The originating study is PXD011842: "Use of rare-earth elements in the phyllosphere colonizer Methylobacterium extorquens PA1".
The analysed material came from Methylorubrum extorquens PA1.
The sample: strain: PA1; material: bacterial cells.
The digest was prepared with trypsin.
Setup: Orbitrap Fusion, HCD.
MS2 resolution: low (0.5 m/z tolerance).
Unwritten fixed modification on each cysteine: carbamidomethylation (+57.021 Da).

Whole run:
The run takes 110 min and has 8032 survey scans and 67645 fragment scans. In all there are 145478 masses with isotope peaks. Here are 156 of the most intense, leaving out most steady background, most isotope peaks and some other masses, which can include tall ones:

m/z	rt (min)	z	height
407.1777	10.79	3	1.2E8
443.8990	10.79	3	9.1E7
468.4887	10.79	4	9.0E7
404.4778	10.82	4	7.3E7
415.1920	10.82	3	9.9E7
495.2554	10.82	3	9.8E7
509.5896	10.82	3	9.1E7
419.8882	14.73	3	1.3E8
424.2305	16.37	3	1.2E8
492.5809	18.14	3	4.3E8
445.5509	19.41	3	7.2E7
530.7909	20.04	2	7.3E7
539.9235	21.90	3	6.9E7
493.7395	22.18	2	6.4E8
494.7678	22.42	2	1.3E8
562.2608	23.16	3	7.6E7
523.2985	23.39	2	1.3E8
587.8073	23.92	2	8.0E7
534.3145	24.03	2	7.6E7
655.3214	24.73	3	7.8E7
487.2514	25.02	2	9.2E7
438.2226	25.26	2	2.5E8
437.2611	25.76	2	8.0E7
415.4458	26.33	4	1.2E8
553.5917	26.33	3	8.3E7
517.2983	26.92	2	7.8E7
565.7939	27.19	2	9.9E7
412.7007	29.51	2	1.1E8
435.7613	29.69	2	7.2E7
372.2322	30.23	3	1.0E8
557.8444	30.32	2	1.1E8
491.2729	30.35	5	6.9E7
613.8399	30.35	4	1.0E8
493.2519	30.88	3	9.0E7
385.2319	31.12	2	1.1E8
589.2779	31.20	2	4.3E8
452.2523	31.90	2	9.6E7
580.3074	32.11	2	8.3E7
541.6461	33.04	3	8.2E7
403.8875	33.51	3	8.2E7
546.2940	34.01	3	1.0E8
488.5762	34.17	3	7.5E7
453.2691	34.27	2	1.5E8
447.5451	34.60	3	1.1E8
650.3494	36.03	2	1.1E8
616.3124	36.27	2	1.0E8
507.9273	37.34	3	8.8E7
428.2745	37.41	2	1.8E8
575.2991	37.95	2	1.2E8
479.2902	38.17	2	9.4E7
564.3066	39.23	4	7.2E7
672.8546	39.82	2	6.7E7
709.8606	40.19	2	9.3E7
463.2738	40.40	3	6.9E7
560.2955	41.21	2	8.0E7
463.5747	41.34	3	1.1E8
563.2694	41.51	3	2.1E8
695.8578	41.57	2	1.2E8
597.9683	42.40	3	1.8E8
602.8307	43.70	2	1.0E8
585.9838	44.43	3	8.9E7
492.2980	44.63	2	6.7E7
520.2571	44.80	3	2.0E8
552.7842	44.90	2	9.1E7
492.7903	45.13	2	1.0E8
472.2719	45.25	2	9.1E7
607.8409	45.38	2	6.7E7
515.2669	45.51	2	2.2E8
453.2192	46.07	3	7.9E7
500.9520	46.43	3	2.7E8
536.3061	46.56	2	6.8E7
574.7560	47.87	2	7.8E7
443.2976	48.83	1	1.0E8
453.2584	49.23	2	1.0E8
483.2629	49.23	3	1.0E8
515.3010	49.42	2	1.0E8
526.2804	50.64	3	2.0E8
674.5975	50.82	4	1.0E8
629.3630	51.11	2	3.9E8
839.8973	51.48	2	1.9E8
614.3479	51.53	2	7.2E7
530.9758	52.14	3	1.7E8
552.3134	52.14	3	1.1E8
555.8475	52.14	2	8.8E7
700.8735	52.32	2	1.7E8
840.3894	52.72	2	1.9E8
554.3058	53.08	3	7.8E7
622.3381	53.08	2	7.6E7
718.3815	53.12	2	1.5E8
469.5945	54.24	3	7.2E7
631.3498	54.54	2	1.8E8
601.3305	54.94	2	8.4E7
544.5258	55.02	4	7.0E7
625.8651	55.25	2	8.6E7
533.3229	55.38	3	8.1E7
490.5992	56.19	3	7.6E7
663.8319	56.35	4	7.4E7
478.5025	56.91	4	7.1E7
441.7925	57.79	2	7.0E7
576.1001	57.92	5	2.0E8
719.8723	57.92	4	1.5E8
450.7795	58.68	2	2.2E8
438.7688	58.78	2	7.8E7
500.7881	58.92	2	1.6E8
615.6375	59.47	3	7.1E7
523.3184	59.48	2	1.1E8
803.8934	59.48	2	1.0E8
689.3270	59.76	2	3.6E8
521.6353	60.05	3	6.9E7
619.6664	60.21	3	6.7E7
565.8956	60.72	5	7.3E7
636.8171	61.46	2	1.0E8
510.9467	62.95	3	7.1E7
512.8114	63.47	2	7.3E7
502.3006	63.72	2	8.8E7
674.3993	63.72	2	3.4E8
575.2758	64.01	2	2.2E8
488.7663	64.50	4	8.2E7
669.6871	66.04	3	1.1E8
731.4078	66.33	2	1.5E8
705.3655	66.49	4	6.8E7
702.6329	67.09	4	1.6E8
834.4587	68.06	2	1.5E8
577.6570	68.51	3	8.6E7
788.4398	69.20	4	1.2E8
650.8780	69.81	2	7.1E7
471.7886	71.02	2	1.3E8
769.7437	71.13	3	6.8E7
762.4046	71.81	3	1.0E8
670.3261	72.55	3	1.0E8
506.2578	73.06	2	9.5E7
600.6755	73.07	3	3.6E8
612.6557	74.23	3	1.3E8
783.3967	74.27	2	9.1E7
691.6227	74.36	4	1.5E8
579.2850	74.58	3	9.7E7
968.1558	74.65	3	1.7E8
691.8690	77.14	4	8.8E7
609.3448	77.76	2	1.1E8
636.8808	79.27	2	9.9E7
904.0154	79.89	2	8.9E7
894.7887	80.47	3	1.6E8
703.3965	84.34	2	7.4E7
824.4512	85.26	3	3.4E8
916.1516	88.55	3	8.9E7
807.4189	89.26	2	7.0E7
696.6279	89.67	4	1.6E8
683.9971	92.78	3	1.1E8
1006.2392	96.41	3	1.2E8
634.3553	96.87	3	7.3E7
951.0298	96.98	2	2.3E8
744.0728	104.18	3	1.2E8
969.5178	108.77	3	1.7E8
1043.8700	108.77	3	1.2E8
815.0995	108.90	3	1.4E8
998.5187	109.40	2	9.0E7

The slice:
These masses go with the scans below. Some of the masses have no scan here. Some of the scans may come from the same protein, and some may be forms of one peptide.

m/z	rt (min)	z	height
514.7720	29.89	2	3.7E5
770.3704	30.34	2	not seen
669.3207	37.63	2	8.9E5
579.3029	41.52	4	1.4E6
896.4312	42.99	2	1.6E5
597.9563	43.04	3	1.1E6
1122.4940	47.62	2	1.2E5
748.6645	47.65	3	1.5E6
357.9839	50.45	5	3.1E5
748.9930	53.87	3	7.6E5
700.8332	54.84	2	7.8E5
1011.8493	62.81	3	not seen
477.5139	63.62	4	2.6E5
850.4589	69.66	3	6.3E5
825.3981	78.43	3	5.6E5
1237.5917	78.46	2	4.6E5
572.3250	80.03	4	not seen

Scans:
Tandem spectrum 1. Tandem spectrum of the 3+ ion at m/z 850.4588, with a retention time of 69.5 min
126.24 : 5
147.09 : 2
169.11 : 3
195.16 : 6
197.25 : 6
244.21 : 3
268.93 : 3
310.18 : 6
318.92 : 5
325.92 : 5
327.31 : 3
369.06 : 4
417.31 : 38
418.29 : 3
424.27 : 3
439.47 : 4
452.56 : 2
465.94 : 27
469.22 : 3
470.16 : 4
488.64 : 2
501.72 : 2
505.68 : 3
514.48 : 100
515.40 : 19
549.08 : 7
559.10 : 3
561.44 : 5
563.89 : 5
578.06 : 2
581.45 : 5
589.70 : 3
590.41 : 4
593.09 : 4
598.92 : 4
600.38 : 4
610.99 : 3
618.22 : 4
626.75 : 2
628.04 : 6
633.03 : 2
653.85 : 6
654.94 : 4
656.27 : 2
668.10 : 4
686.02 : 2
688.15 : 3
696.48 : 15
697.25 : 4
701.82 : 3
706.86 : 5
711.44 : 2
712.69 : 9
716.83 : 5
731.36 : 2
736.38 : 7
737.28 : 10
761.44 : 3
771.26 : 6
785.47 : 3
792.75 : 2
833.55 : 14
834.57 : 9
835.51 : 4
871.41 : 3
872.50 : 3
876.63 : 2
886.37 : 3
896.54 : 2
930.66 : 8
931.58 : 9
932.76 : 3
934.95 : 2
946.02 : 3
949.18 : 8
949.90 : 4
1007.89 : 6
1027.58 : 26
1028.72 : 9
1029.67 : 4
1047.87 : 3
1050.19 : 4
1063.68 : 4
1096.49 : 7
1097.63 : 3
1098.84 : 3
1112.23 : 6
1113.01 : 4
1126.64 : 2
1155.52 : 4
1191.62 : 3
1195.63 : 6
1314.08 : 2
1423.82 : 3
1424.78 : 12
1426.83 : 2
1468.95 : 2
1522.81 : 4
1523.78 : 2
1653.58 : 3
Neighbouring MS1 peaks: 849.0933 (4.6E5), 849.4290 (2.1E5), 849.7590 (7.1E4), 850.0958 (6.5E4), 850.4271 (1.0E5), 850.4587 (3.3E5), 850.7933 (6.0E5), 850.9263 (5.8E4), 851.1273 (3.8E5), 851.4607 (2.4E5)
ID: ITLPIDPERDGSEVPPPPVAPQPK (90%)
From: Oxygen sensor histidine kinase NreB (Mchl_4916, B7KSL3, Methylorubrum extorquens)
Explained peaks: 147.09: y1, 197.25: b2-H2O, 244.21: y2, 417.31: y8++, 465.94: y9++, 469.22: y4, 514.48: y10++, 712.69: b13++, 736.38: y7, 833.55: y8, 834.57: y8 isotope, 930.66: y9, 949.18: y18++, 1027.58: y10, 1028.72: y10 isotope, 1126.64: y11, 1423.82: b13, 1522.81: b14, 1523.78: b14 isotope

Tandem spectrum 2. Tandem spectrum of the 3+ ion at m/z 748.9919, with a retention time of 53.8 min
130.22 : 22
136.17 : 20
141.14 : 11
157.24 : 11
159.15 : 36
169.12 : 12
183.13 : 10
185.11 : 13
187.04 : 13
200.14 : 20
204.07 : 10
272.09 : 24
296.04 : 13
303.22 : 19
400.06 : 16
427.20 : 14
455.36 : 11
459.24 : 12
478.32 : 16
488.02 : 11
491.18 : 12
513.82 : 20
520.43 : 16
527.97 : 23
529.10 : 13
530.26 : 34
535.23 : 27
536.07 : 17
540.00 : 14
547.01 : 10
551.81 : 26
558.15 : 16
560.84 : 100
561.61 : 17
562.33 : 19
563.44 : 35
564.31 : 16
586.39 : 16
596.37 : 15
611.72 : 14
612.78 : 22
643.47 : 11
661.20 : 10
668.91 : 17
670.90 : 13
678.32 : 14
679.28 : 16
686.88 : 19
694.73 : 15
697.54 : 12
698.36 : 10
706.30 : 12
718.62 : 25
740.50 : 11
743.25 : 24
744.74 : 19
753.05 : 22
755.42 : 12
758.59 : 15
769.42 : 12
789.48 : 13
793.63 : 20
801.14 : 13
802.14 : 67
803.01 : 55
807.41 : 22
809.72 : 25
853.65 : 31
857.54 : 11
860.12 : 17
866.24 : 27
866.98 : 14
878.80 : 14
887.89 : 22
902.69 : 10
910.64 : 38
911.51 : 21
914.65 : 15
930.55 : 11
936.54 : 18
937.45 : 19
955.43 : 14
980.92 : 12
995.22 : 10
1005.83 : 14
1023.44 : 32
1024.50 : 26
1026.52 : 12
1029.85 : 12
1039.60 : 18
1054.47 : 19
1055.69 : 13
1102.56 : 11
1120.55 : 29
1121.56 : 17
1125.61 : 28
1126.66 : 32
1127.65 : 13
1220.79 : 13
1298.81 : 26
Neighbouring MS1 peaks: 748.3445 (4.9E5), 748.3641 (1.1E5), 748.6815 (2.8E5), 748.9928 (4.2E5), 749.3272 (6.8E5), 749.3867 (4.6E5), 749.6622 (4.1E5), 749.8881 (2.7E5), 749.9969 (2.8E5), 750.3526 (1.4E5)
ID: AWLCHN(deam)GDVAPSEEDYQPR (60%) / anything else (40%)
From: NADH:ubiquinone oxidoreductase 17.2 kD subunit (TK0001_5069, A0A2N9AWF8, Methylorubrum extorquens), if the peptide is right
Explained peaks: 136.17: immonium Y, 159.15: immonium W, 272.09: y2, 478.32: b8++, 527.97: b9++, 560.84: y9++, 563.44: y4 or b10++, 596.37: y10++, 611.72: b11++, 678.32: y5, 743.25: precursor-H2O+++, 789.48: y14++ or y6-H2O, 807.41: y6, 936.54: y7, 955.43: b8, 1023.44: y8, 1024.50: y8 isotope, 1054.47: b9, 1120.55: y9, 1121.56: y9 isotope, 1125.61: b10

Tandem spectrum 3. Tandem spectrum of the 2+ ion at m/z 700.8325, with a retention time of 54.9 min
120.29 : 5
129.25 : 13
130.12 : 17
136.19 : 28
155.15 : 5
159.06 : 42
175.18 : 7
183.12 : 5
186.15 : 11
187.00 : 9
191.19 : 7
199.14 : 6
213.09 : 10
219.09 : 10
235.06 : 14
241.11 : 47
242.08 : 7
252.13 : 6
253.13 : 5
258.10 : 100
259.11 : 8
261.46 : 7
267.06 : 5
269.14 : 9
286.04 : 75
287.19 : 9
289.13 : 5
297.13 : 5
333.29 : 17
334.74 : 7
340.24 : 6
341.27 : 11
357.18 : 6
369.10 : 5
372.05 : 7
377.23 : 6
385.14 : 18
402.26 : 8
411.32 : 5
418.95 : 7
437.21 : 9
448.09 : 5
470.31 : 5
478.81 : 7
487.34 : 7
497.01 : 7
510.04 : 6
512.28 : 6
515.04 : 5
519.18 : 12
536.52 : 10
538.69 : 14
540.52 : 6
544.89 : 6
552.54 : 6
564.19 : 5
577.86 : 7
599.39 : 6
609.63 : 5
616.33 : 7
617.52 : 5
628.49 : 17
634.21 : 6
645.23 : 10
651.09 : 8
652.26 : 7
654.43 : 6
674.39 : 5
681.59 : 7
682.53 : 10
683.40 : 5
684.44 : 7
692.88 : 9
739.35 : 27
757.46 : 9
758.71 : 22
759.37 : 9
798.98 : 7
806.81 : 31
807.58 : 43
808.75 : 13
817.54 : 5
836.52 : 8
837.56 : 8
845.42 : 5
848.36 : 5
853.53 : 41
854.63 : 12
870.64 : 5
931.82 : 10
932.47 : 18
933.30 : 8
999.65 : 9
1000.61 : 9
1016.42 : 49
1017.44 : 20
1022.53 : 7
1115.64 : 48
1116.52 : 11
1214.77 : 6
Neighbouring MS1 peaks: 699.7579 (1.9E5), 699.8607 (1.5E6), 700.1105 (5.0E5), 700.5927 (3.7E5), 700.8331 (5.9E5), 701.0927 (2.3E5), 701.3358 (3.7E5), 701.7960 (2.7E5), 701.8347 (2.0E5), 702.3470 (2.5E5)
ID: WVVYNGYADASR (99%)
From: NADH:ubiquinone oxidoreductase 17.2 kD subunit (TK0001_5069, A0A2N9AWF8, Methylorubrum extorquens)
Explained peaks: 136.19: immonium Y, 175.18: y1, 258.10: a2, 286.04: b2, 333.29: y3, 357.18: a3, 385.14: b3, 448.09: y4, 519.18: y5, 645.23: b5-NH3, 682.53: y6, 683.40: y6 isotope, 739.35: y7, 853.53: y8, 854.63: y8 isotope, 1016.42: y9, 1017.44: y9 isotope, 1115.64: y10, 1116.52: y10 isotope

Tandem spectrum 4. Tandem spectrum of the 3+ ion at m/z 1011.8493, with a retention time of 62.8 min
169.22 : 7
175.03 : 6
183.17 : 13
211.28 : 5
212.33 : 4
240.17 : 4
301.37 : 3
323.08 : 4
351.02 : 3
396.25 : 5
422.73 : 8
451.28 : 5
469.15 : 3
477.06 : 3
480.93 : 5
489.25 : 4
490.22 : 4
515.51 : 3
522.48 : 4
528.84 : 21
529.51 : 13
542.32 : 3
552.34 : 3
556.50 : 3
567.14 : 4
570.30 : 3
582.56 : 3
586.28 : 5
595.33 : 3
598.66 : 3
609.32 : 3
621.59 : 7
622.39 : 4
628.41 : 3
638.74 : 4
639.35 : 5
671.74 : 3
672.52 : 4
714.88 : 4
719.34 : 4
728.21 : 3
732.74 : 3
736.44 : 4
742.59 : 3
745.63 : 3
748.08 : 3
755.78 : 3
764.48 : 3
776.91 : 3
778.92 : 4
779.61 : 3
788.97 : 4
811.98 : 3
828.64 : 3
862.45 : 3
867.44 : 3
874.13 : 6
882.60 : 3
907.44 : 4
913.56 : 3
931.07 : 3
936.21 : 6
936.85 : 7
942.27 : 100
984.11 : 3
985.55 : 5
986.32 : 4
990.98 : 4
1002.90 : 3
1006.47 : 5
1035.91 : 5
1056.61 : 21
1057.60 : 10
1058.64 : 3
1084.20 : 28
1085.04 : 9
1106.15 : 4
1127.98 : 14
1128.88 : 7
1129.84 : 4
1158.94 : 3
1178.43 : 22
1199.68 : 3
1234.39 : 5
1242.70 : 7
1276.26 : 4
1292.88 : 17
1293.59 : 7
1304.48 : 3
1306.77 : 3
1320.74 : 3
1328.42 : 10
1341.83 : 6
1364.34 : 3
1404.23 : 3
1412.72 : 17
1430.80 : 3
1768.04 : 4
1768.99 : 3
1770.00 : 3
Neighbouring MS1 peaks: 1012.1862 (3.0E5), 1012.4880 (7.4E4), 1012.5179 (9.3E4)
ID: PIPAATQTSPTPLMAQSVADPNLDKAQDR (98%)
From: Oxygen sensor histidine kinase NreB (Mchl_4916, B7KSL3, Methylorubrum extorquens)
Explained peaks: 183.17: a2, 211.28: b2, 489.25: y4, 528.84: y9++, 778.92: y14++, 867.44: b9, 942.27: y27+++, 1056.61: y9, 1057.60: y9 isotope, 1084.20: y20++, 1127.98: y21++, 1178.43: y22++, 1242.70: y11, 1292.88: y24++, 1328.42: y25++, 1341.83: y12

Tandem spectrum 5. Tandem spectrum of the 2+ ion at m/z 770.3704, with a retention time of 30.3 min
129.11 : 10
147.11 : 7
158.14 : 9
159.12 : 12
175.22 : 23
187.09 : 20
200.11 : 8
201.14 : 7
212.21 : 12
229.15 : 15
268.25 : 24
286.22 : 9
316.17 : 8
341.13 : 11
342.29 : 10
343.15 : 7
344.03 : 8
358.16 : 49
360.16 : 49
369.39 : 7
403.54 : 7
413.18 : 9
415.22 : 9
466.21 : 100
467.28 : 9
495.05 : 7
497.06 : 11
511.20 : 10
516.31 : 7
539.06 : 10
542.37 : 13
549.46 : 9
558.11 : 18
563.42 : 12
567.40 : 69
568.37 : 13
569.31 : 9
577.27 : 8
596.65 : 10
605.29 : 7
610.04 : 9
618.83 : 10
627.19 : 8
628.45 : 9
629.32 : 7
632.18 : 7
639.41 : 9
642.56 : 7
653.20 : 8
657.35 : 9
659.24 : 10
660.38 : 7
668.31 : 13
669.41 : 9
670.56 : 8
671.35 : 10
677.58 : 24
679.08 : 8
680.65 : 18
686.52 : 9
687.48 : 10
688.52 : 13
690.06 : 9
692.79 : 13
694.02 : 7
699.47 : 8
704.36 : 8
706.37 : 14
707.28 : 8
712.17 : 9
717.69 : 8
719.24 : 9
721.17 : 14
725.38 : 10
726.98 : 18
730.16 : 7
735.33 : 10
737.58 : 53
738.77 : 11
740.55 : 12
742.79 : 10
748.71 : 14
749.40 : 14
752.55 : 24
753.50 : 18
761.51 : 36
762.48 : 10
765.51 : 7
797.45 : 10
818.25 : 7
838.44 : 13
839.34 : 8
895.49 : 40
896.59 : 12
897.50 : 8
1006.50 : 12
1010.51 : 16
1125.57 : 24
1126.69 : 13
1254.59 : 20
ID: VSVEDDGTGITPGHR (99%)
From: Oxygen sensor histidine kinase NreB (Mchl_4916, B7KSL3, Methylorubrum extorquens)
Explained peaks: 158.14: y1-NH3, 159.12: a2, 175.22: y1, 187.09: b2, 268.25: b3-H2O, 286.22: b3, 415.22: b4, 466.21: y4, 467.28: y4 isotope, 563.42: y11++, 567.40: y5, 568.37: y5 isotope, 627.19: b6-H2O, 677.58: y13++, 737.58: y7, 738.77: y7 isotope, 761.51: precursor-H2O++, 838.44: y8, 839.34: y8 isotope, 895.49: y9, 896.59: y9 isotope, 1010.51: y10, 1125.57: y11, 1126.69: y11 isotope, 1254.59: y12

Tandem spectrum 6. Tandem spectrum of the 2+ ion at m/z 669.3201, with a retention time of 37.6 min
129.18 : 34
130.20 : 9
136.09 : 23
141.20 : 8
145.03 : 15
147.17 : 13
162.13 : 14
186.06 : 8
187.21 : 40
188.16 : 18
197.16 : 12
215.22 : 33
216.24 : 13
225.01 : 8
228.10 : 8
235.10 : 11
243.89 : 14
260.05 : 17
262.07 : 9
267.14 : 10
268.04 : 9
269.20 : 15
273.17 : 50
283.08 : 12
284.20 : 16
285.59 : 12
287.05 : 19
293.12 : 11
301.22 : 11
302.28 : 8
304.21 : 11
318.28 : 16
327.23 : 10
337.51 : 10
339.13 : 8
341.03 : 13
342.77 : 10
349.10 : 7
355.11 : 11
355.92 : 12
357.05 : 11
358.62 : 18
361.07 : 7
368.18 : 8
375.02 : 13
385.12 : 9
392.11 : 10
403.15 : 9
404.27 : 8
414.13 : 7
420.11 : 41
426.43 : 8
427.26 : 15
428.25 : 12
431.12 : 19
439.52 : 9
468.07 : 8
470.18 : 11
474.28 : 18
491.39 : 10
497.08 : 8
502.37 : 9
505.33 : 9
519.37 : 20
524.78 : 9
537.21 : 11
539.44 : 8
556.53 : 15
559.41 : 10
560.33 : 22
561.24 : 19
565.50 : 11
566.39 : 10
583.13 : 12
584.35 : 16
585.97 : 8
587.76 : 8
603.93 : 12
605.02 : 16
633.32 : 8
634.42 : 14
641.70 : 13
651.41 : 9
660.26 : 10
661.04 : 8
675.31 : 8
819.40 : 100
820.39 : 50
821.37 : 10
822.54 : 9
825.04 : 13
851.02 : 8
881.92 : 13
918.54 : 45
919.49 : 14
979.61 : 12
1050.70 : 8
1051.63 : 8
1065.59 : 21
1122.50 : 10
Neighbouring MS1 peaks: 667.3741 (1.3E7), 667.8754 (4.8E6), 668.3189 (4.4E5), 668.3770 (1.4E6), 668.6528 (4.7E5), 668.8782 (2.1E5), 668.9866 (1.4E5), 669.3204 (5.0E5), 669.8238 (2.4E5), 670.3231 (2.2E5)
ID: SGQFVGSDELGNK (99%)
From: NADH:ubiquinone oxidoreductase 17.2 kD subunit (TK0001_5069, A0A2N9AWF8, Methylorubrum extorquens)
Explained peaks: 129.18: y1-H2O, 145.03: b2, 147.17: y1, 273.17: b3, 301.22: y3-NH3, 318.28: y3, 403.15: b4-NH3, 414.13: y4-NH3, 420.11: b4, 431.12: y4, 491.39: a5, 502.37: b5-NH3, 519.37: b5, 560.33: y5, 660.26: precursor-H2O++, 675.31: y6, 819.40: y8, 820.39: y8 isotope, 918.54: y9, 919.49: y9 isotope, 1065.59: y10

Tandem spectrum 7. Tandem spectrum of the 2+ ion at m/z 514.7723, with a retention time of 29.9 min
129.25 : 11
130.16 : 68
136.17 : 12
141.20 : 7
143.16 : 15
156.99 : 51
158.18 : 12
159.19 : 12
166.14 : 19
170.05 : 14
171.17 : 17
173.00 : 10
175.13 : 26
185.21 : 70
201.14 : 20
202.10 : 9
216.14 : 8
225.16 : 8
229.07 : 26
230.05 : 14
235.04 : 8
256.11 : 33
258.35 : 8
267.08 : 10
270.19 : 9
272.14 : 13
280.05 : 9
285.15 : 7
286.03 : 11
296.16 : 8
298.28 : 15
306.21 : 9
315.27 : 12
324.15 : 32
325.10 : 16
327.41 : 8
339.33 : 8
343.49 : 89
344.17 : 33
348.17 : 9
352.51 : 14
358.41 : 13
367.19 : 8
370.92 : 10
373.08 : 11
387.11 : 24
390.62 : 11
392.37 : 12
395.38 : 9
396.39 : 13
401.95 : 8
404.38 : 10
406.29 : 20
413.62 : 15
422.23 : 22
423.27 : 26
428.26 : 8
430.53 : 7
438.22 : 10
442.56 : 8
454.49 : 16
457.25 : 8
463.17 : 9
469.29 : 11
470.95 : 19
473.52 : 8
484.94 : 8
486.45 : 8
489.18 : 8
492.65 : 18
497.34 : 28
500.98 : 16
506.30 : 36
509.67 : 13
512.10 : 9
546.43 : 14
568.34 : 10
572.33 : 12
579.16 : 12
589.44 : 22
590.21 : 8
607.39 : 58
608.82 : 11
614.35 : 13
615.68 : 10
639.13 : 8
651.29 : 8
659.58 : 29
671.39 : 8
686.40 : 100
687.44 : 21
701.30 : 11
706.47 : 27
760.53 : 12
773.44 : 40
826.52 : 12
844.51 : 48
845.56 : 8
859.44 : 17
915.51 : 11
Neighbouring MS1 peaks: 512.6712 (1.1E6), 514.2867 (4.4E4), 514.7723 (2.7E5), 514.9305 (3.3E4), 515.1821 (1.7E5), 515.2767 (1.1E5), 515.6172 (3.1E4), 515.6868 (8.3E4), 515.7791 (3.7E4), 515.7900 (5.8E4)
ID: LAASPGEIDR (99%)
From: Oxygen sensor histidine kinase NreB (Mchl_4916, B7KSL3, Methylorubrum extorquens)
Explained peaks: 175.13: y1, 185.21: b2, 256.11: b3, 315.27: a4, 344.17: y6++, 497.34: b6, 572.33: y5-NH3, 589.44: y5, 686.40: y6, 687.44: y6 isotope, 773.44: y7, 844.51: y8, 845.56: y8 isotope, 915.51: y9

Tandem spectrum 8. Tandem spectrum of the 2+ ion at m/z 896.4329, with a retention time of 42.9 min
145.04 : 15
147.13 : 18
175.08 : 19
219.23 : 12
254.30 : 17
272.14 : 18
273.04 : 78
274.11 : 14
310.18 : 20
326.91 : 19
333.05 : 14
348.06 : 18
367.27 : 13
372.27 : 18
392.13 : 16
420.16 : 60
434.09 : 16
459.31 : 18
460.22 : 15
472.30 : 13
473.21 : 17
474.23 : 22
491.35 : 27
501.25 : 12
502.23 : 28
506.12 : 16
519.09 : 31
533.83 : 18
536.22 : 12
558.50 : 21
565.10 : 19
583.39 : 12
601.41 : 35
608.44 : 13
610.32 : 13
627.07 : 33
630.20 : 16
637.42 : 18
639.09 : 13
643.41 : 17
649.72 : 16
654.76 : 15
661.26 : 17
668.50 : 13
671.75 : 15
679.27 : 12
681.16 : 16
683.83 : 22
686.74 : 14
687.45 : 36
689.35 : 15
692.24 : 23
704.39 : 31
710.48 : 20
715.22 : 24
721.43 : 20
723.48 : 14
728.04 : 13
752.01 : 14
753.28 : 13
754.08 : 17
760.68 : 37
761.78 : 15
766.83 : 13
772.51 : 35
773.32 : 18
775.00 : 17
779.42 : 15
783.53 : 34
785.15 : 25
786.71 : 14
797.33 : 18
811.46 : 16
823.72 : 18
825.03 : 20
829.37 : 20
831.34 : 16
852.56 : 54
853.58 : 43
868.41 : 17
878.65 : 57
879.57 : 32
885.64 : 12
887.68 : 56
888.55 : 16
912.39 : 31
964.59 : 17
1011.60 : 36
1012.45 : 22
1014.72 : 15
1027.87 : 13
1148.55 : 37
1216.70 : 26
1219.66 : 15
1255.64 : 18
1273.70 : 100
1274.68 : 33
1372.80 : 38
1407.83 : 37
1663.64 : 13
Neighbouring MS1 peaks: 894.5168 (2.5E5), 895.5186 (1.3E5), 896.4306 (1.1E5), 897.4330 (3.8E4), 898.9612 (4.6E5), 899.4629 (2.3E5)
Compared with scan 6, this peptide measures about 454.23 Da heavier. Recurring here: that scan's b2, b3, b4 and y1. Moved by the same mass: scan 6's y3 to 772.51 (y6 here), y4 to 885.64 (y7 here), y5 to 1014.72 (y8 here), y8 to 1273.70 (y11 here), y9 to 1372.80 (y12 here).
ID: SGQFVGSDELGNKYYK (99%)
From: NADH:ubiquinone oxidoreductase 17.2 kD subunit (TK0001_5069, A0A2N9AWF8, Methylorubrum extorquens)
Explained peaks: 145.04: b2, 147.13: y1, 273.04: b3, 310.18: y2, 420.16: b4, 473.21: y3, 491.35: a5, 501.25: b5-H2O, 502.23: b5-NH3, 583.39: y4-H2O, 601.41: y4, 637.42: y11++, 760.68: y13++, 772.51: y6, 773.32: y6 isotope, 885.64: y7, 887.68: precursor-H2O++, 1014.72: y8, 1216.70: y10, 1255.64: y11-H2O, 1273.70: y11, 1274.68: y11 isotope, 1372.80: y12

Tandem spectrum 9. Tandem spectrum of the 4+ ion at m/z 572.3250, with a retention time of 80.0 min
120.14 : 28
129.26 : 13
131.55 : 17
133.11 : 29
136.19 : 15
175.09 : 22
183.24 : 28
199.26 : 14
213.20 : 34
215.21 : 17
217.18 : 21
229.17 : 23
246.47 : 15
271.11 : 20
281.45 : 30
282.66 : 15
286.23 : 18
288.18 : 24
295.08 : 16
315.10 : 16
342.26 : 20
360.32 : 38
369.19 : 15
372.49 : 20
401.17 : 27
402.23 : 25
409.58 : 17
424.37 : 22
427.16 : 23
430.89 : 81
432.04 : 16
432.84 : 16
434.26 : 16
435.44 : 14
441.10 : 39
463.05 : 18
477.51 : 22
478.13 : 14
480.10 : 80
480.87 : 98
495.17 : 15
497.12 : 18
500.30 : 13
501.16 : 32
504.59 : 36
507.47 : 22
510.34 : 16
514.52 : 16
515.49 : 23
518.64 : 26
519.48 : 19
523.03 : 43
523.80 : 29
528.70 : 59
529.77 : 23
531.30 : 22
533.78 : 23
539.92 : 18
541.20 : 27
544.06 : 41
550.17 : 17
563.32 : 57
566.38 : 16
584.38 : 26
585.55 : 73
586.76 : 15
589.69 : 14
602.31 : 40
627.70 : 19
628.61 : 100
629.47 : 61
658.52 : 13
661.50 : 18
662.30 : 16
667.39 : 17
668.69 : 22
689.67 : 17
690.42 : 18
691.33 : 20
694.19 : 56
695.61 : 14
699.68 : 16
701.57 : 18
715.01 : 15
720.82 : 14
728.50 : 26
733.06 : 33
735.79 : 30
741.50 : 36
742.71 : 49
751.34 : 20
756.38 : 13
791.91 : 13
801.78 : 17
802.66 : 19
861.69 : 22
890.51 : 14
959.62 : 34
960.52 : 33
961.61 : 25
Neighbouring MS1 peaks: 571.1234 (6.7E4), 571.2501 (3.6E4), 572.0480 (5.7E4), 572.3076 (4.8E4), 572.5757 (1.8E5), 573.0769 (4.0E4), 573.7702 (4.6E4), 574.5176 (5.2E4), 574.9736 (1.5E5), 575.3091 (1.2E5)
ID: LRPHGLGEVPLTDCLNLLLR (99%)
From: Oxygen sensor histidine kinase NreB (Mchl_4916, B7KSL3, Methylorubrum extorquens)
Explained peaks: 175.09: y1, 281.45: b5++, 288.18: y2, 430.89: b8++, 504.59: b4, 514.52: y4, 528.70: b10++, 585.55: b11++, 628.61: y5, 741.50: y6, 959.62: b9

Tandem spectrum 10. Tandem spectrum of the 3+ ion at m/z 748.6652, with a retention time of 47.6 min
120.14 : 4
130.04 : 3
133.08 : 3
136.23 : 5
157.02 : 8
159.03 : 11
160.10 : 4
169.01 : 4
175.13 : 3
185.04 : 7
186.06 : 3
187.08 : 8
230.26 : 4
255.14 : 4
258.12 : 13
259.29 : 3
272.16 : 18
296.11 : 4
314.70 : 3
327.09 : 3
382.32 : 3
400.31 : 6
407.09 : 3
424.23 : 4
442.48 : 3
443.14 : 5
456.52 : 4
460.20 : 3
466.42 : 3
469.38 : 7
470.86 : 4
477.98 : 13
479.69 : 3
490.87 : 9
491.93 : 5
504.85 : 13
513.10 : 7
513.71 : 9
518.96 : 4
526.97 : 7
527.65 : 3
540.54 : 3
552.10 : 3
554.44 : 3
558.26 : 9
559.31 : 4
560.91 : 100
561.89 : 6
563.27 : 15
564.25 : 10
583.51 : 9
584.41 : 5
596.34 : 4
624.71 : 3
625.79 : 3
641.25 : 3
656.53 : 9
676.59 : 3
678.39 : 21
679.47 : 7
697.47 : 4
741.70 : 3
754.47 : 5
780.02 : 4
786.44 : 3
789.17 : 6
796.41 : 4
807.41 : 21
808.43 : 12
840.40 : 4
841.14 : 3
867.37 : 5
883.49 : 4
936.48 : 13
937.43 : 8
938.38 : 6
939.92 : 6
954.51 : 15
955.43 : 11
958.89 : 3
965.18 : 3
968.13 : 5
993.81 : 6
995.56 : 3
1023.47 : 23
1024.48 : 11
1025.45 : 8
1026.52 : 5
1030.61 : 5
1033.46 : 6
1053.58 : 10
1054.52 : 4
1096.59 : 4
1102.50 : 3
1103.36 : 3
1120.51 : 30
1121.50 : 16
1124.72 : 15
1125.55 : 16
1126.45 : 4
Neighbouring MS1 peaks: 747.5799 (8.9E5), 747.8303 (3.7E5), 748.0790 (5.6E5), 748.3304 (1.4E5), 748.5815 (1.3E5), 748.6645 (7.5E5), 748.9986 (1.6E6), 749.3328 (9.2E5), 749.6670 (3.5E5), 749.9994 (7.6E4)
ID: AWLCHNGDVAPSEEDYQPR (99%)
From: NADH:ubiquinone oxidoreductase 17.2 kD subunit (TK0001_5069, A0A2N9AWF8, Methylorubrum extorquens)
Explained peaks: 159.03: immonium W, 175.13: y1, 230.26: a2, 258.12: b2, 272.16: y2, 382.32: y3-H2O, 400.31: y3, 477.98: b8++, 560.91: y9++, 596.34: y10++, 678.39: y5, 679.47: y5 isotope, 807.41: y6, 808.43: y6 isotope, 936.48: y7, 954.51: b8, 955.43: b8 isotope, 1023.47: y8, 1024.48: y8 isotope, 1053.58: b9, 1054.52: b9 isotope, 1120.51: y9, 1121.50: y9 isotope

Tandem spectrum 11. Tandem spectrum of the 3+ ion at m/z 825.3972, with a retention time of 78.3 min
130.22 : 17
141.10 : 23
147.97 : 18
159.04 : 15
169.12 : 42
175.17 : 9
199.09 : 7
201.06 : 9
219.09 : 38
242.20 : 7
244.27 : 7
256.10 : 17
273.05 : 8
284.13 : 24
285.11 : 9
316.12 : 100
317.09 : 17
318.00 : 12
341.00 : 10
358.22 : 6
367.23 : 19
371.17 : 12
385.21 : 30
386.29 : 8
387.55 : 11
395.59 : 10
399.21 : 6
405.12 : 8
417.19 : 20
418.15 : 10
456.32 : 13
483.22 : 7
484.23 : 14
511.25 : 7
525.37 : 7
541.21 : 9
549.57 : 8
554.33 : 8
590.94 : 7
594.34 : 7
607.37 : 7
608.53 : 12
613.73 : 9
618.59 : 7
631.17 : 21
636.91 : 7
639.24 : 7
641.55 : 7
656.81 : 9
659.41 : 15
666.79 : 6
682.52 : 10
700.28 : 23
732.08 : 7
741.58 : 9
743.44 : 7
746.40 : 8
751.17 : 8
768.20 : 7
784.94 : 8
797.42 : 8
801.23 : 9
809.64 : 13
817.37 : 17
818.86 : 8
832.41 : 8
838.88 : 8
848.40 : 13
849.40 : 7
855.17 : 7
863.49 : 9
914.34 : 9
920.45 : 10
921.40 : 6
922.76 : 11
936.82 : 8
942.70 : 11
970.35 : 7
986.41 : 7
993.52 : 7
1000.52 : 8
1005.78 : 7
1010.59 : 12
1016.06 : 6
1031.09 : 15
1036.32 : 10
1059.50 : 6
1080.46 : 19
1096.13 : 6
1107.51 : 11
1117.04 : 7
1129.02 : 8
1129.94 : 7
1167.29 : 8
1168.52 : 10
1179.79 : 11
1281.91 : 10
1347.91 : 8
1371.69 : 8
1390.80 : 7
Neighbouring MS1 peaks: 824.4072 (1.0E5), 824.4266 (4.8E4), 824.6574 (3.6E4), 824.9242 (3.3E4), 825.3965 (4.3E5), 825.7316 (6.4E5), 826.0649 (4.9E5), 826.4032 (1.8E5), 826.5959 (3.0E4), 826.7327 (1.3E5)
ID: GSQLSWGQRPAATGDYVPWTPAE (99%)
From: NADH:ubiquinone oxidoreductase 17.2 kD subunit (TK0001_5069, A0A2N9AWF8, Methylorubrum extorquens)
Explained peaks: 147.97: y1, 159.04: immonium W, 201.06: y2-H2O, 219.09: y2, 256.10: b3-NH3, 273.05: b3, 316.12: y3, 358.22: a4, 399.21: y4-H2O, 417.19: y4, 659.41: b6, 700.28: y6, 1000.52: b9, 1059.50: y9-H2O, 1080.46: b20++ or b10-NH3, 1168.52: b11

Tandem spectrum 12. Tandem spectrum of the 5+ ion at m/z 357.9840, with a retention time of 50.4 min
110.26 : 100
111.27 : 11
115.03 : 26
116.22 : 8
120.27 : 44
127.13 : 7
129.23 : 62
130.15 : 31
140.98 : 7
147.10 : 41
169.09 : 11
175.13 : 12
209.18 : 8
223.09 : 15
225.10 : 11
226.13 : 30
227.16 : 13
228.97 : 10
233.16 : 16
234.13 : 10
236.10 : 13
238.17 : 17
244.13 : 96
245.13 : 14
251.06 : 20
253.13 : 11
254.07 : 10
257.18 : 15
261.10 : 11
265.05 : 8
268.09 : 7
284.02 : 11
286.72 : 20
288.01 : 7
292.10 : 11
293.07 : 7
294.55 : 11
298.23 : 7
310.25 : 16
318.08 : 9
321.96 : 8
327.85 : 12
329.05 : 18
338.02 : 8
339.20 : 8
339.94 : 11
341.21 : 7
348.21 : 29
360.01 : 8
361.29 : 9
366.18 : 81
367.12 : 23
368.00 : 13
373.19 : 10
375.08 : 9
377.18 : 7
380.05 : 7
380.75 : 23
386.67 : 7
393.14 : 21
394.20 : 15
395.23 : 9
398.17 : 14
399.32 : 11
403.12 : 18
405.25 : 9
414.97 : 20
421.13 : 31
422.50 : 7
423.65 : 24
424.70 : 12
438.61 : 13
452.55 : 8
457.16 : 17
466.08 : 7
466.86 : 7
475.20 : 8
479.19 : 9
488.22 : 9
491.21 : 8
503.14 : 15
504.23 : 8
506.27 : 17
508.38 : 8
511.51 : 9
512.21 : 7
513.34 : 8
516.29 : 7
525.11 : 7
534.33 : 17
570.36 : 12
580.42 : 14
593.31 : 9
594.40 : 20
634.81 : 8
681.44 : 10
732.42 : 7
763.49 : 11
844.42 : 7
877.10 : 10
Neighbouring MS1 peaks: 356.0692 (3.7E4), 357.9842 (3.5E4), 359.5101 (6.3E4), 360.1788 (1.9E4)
ID: no peptide assigned

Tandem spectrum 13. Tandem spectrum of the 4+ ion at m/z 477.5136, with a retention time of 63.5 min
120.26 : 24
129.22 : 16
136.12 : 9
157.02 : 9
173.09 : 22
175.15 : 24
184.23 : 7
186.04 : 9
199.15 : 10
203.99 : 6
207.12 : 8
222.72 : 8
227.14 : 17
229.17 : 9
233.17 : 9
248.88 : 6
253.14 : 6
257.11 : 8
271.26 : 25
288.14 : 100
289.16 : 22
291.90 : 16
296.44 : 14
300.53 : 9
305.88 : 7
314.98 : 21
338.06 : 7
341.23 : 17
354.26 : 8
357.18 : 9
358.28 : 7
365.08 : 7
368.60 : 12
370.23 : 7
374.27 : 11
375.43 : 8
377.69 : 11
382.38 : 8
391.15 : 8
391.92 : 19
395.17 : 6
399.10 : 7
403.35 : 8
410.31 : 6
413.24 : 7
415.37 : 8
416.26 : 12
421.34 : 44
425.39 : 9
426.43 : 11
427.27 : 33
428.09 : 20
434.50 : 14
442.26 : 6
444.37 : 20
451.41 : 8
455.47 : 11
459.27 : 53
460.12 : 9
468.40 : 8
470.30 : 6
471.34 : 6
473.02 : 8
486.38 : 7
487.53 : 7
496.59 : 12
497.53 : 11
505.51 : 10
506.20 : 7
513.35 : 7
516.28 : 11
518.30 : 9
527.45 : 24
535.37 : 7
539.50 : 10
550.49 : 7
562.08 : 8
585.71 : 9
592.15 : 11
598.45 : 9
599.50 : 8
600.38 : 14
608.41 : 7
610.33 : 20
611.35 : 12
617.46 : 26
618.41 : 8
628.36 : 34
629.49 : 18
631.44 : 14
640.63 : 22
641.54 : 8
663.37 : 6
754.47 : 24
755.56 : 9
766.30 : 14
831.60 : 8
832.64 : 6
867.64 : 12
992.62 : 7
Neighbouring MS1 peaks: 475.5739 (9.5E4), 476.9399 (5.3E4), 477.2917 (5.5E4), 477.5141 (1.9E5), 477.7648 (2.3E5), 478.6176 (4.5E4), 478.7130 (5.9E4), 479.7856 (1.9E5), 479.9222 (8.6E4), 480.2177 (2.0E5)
ID: SLRSPSPESVLHTLDLR (99%)
From: Oxygen sensor histidine kinase NreB (Mchl_4916, B7KSL3, Methylorubrum extorquens)
Explained peaks: 175.15: y1, 222.72: b4++, 271.26: y2-NH3 or b5++, 288.14: y2, 357.18: b3, 403.35: y3, 416.26: a4, 427.27: b4-NH3 or y11+++, 444.37: b4, 471.34: b9++, 513.35: a5, 516.28: y4, 527.45: y9++, 592.15: y10++, 600.38: y5-NH3 or a6, 610.33: b6-H2O, 617.46: y5, 618.41: y5 isotope, 628.36: b6, 629.49: b6 isotope, 640.63: y11++, 754.47: y6, 755.56: y6 isotope, 867.64: y7

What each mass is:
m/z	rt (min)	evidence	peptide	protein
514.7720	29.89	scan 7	LAASPGEIDR	Oxygen sensor histidine kinase NreB (B7KSL3)
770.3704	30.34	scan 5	VSVEDDGTGITPGHR	Oxygen sensor histidine kinase NreB (B7KSL3)
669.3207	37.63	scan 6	SGQFVGSDELGNK	NADH:ubiquinone oxidoreductase 17.2 kD subunit (A0A2N9AWF8)
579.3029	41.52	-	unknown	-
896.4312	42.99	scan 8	SGQFVGSDELGNKYYK	NADH:ubiquinone oxidoreductase 17.2 kD subunit (A0A2N9AWF8)
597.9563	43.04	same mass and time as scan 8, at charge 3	SGQFVGSDELGNKYYK	NADH:ubiquinone oxidoreductase 17.2 kD subunit (A0A2N9AWF8)
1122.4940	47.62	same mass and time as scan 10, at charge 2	AWLCHNGDVAPSEEDYQPR	NADH:ubiquinone oxidoreductase 17.2 kD subunit (A0A2N9AWF8)
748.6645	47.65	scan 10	AWLCHNGDVAPSEEDYQPR	NADH:ubiquinone oxidoreductase 17.2 kD subunit (A0A2N9AWF8)
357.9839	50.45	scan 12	unknown	-
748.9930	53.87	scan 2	AWLCHN(deam)GDVAPSEEDYQPR (uncertain)	NADH:ubiquinone oxidoreductase 17.2 kD subunit (A0A2N9AWF8), if the peptide is right
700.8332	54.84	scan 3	WVVYNGYADASR	NADH:ubiquinone oxidoreductase 17.2 kD subunit (A0A2N9AWF8)
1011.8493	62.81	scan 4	PIPAATQTSPTPLMAQSVADPNLDKAQDR	Oxygen sensor histidine kinase NreB (B7KSL3)
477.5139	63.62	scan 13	SLRSPSPESVLHTLDLR	Oxygen sensor histidine kinase NreB (B7KSL3)
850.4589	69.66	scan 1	ITLPIDPERDGSEVPPPPVAPQPK	Oxygen sensor histidine kinase NreB (B7KSL3)
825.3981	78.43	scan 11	GSQLSWGQRPAATGDYVPWTPAE	NADH:ubiquinone oxidoreductase 17.2 kD subunit (A0A2N9AWF8)
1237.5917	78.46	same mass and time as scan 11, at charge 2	GSQLSWGQRPAATGDYVPWTPAE	NADH:ubiquinone oxidoreductase 17.2 kD subunit (A0A2N9AWF8)
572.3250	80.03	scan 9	LRPHGLGEVPLTDCLNLLLR	Oxygen sensor histidine kinase NreB (B7KSL3)

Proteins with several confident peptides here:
- Scans 1, 4, 5, 7, 9 and 13: 6 peptides of Oxygen sensor histidine kinase NreB (Mchl_4916, B7KSL3, Methylorubrum extorquens). These scans cover residues 2-30, 96-112, 311-320, 348-367, 435-449 and 486-509 of its 509 residues.
- Scans 3, 6, 8, 10 and 11: 5 peptides of NADH:ubiquinone oxidoreductase 17.2 kD subunit (TK0001_5069, A0A2N9AWF8, Methylorubrum extorquens). These scans cover residues 60-75, 91-102, 109-127 and 148-170 of its 170 residues. Scan 2 may belong here too.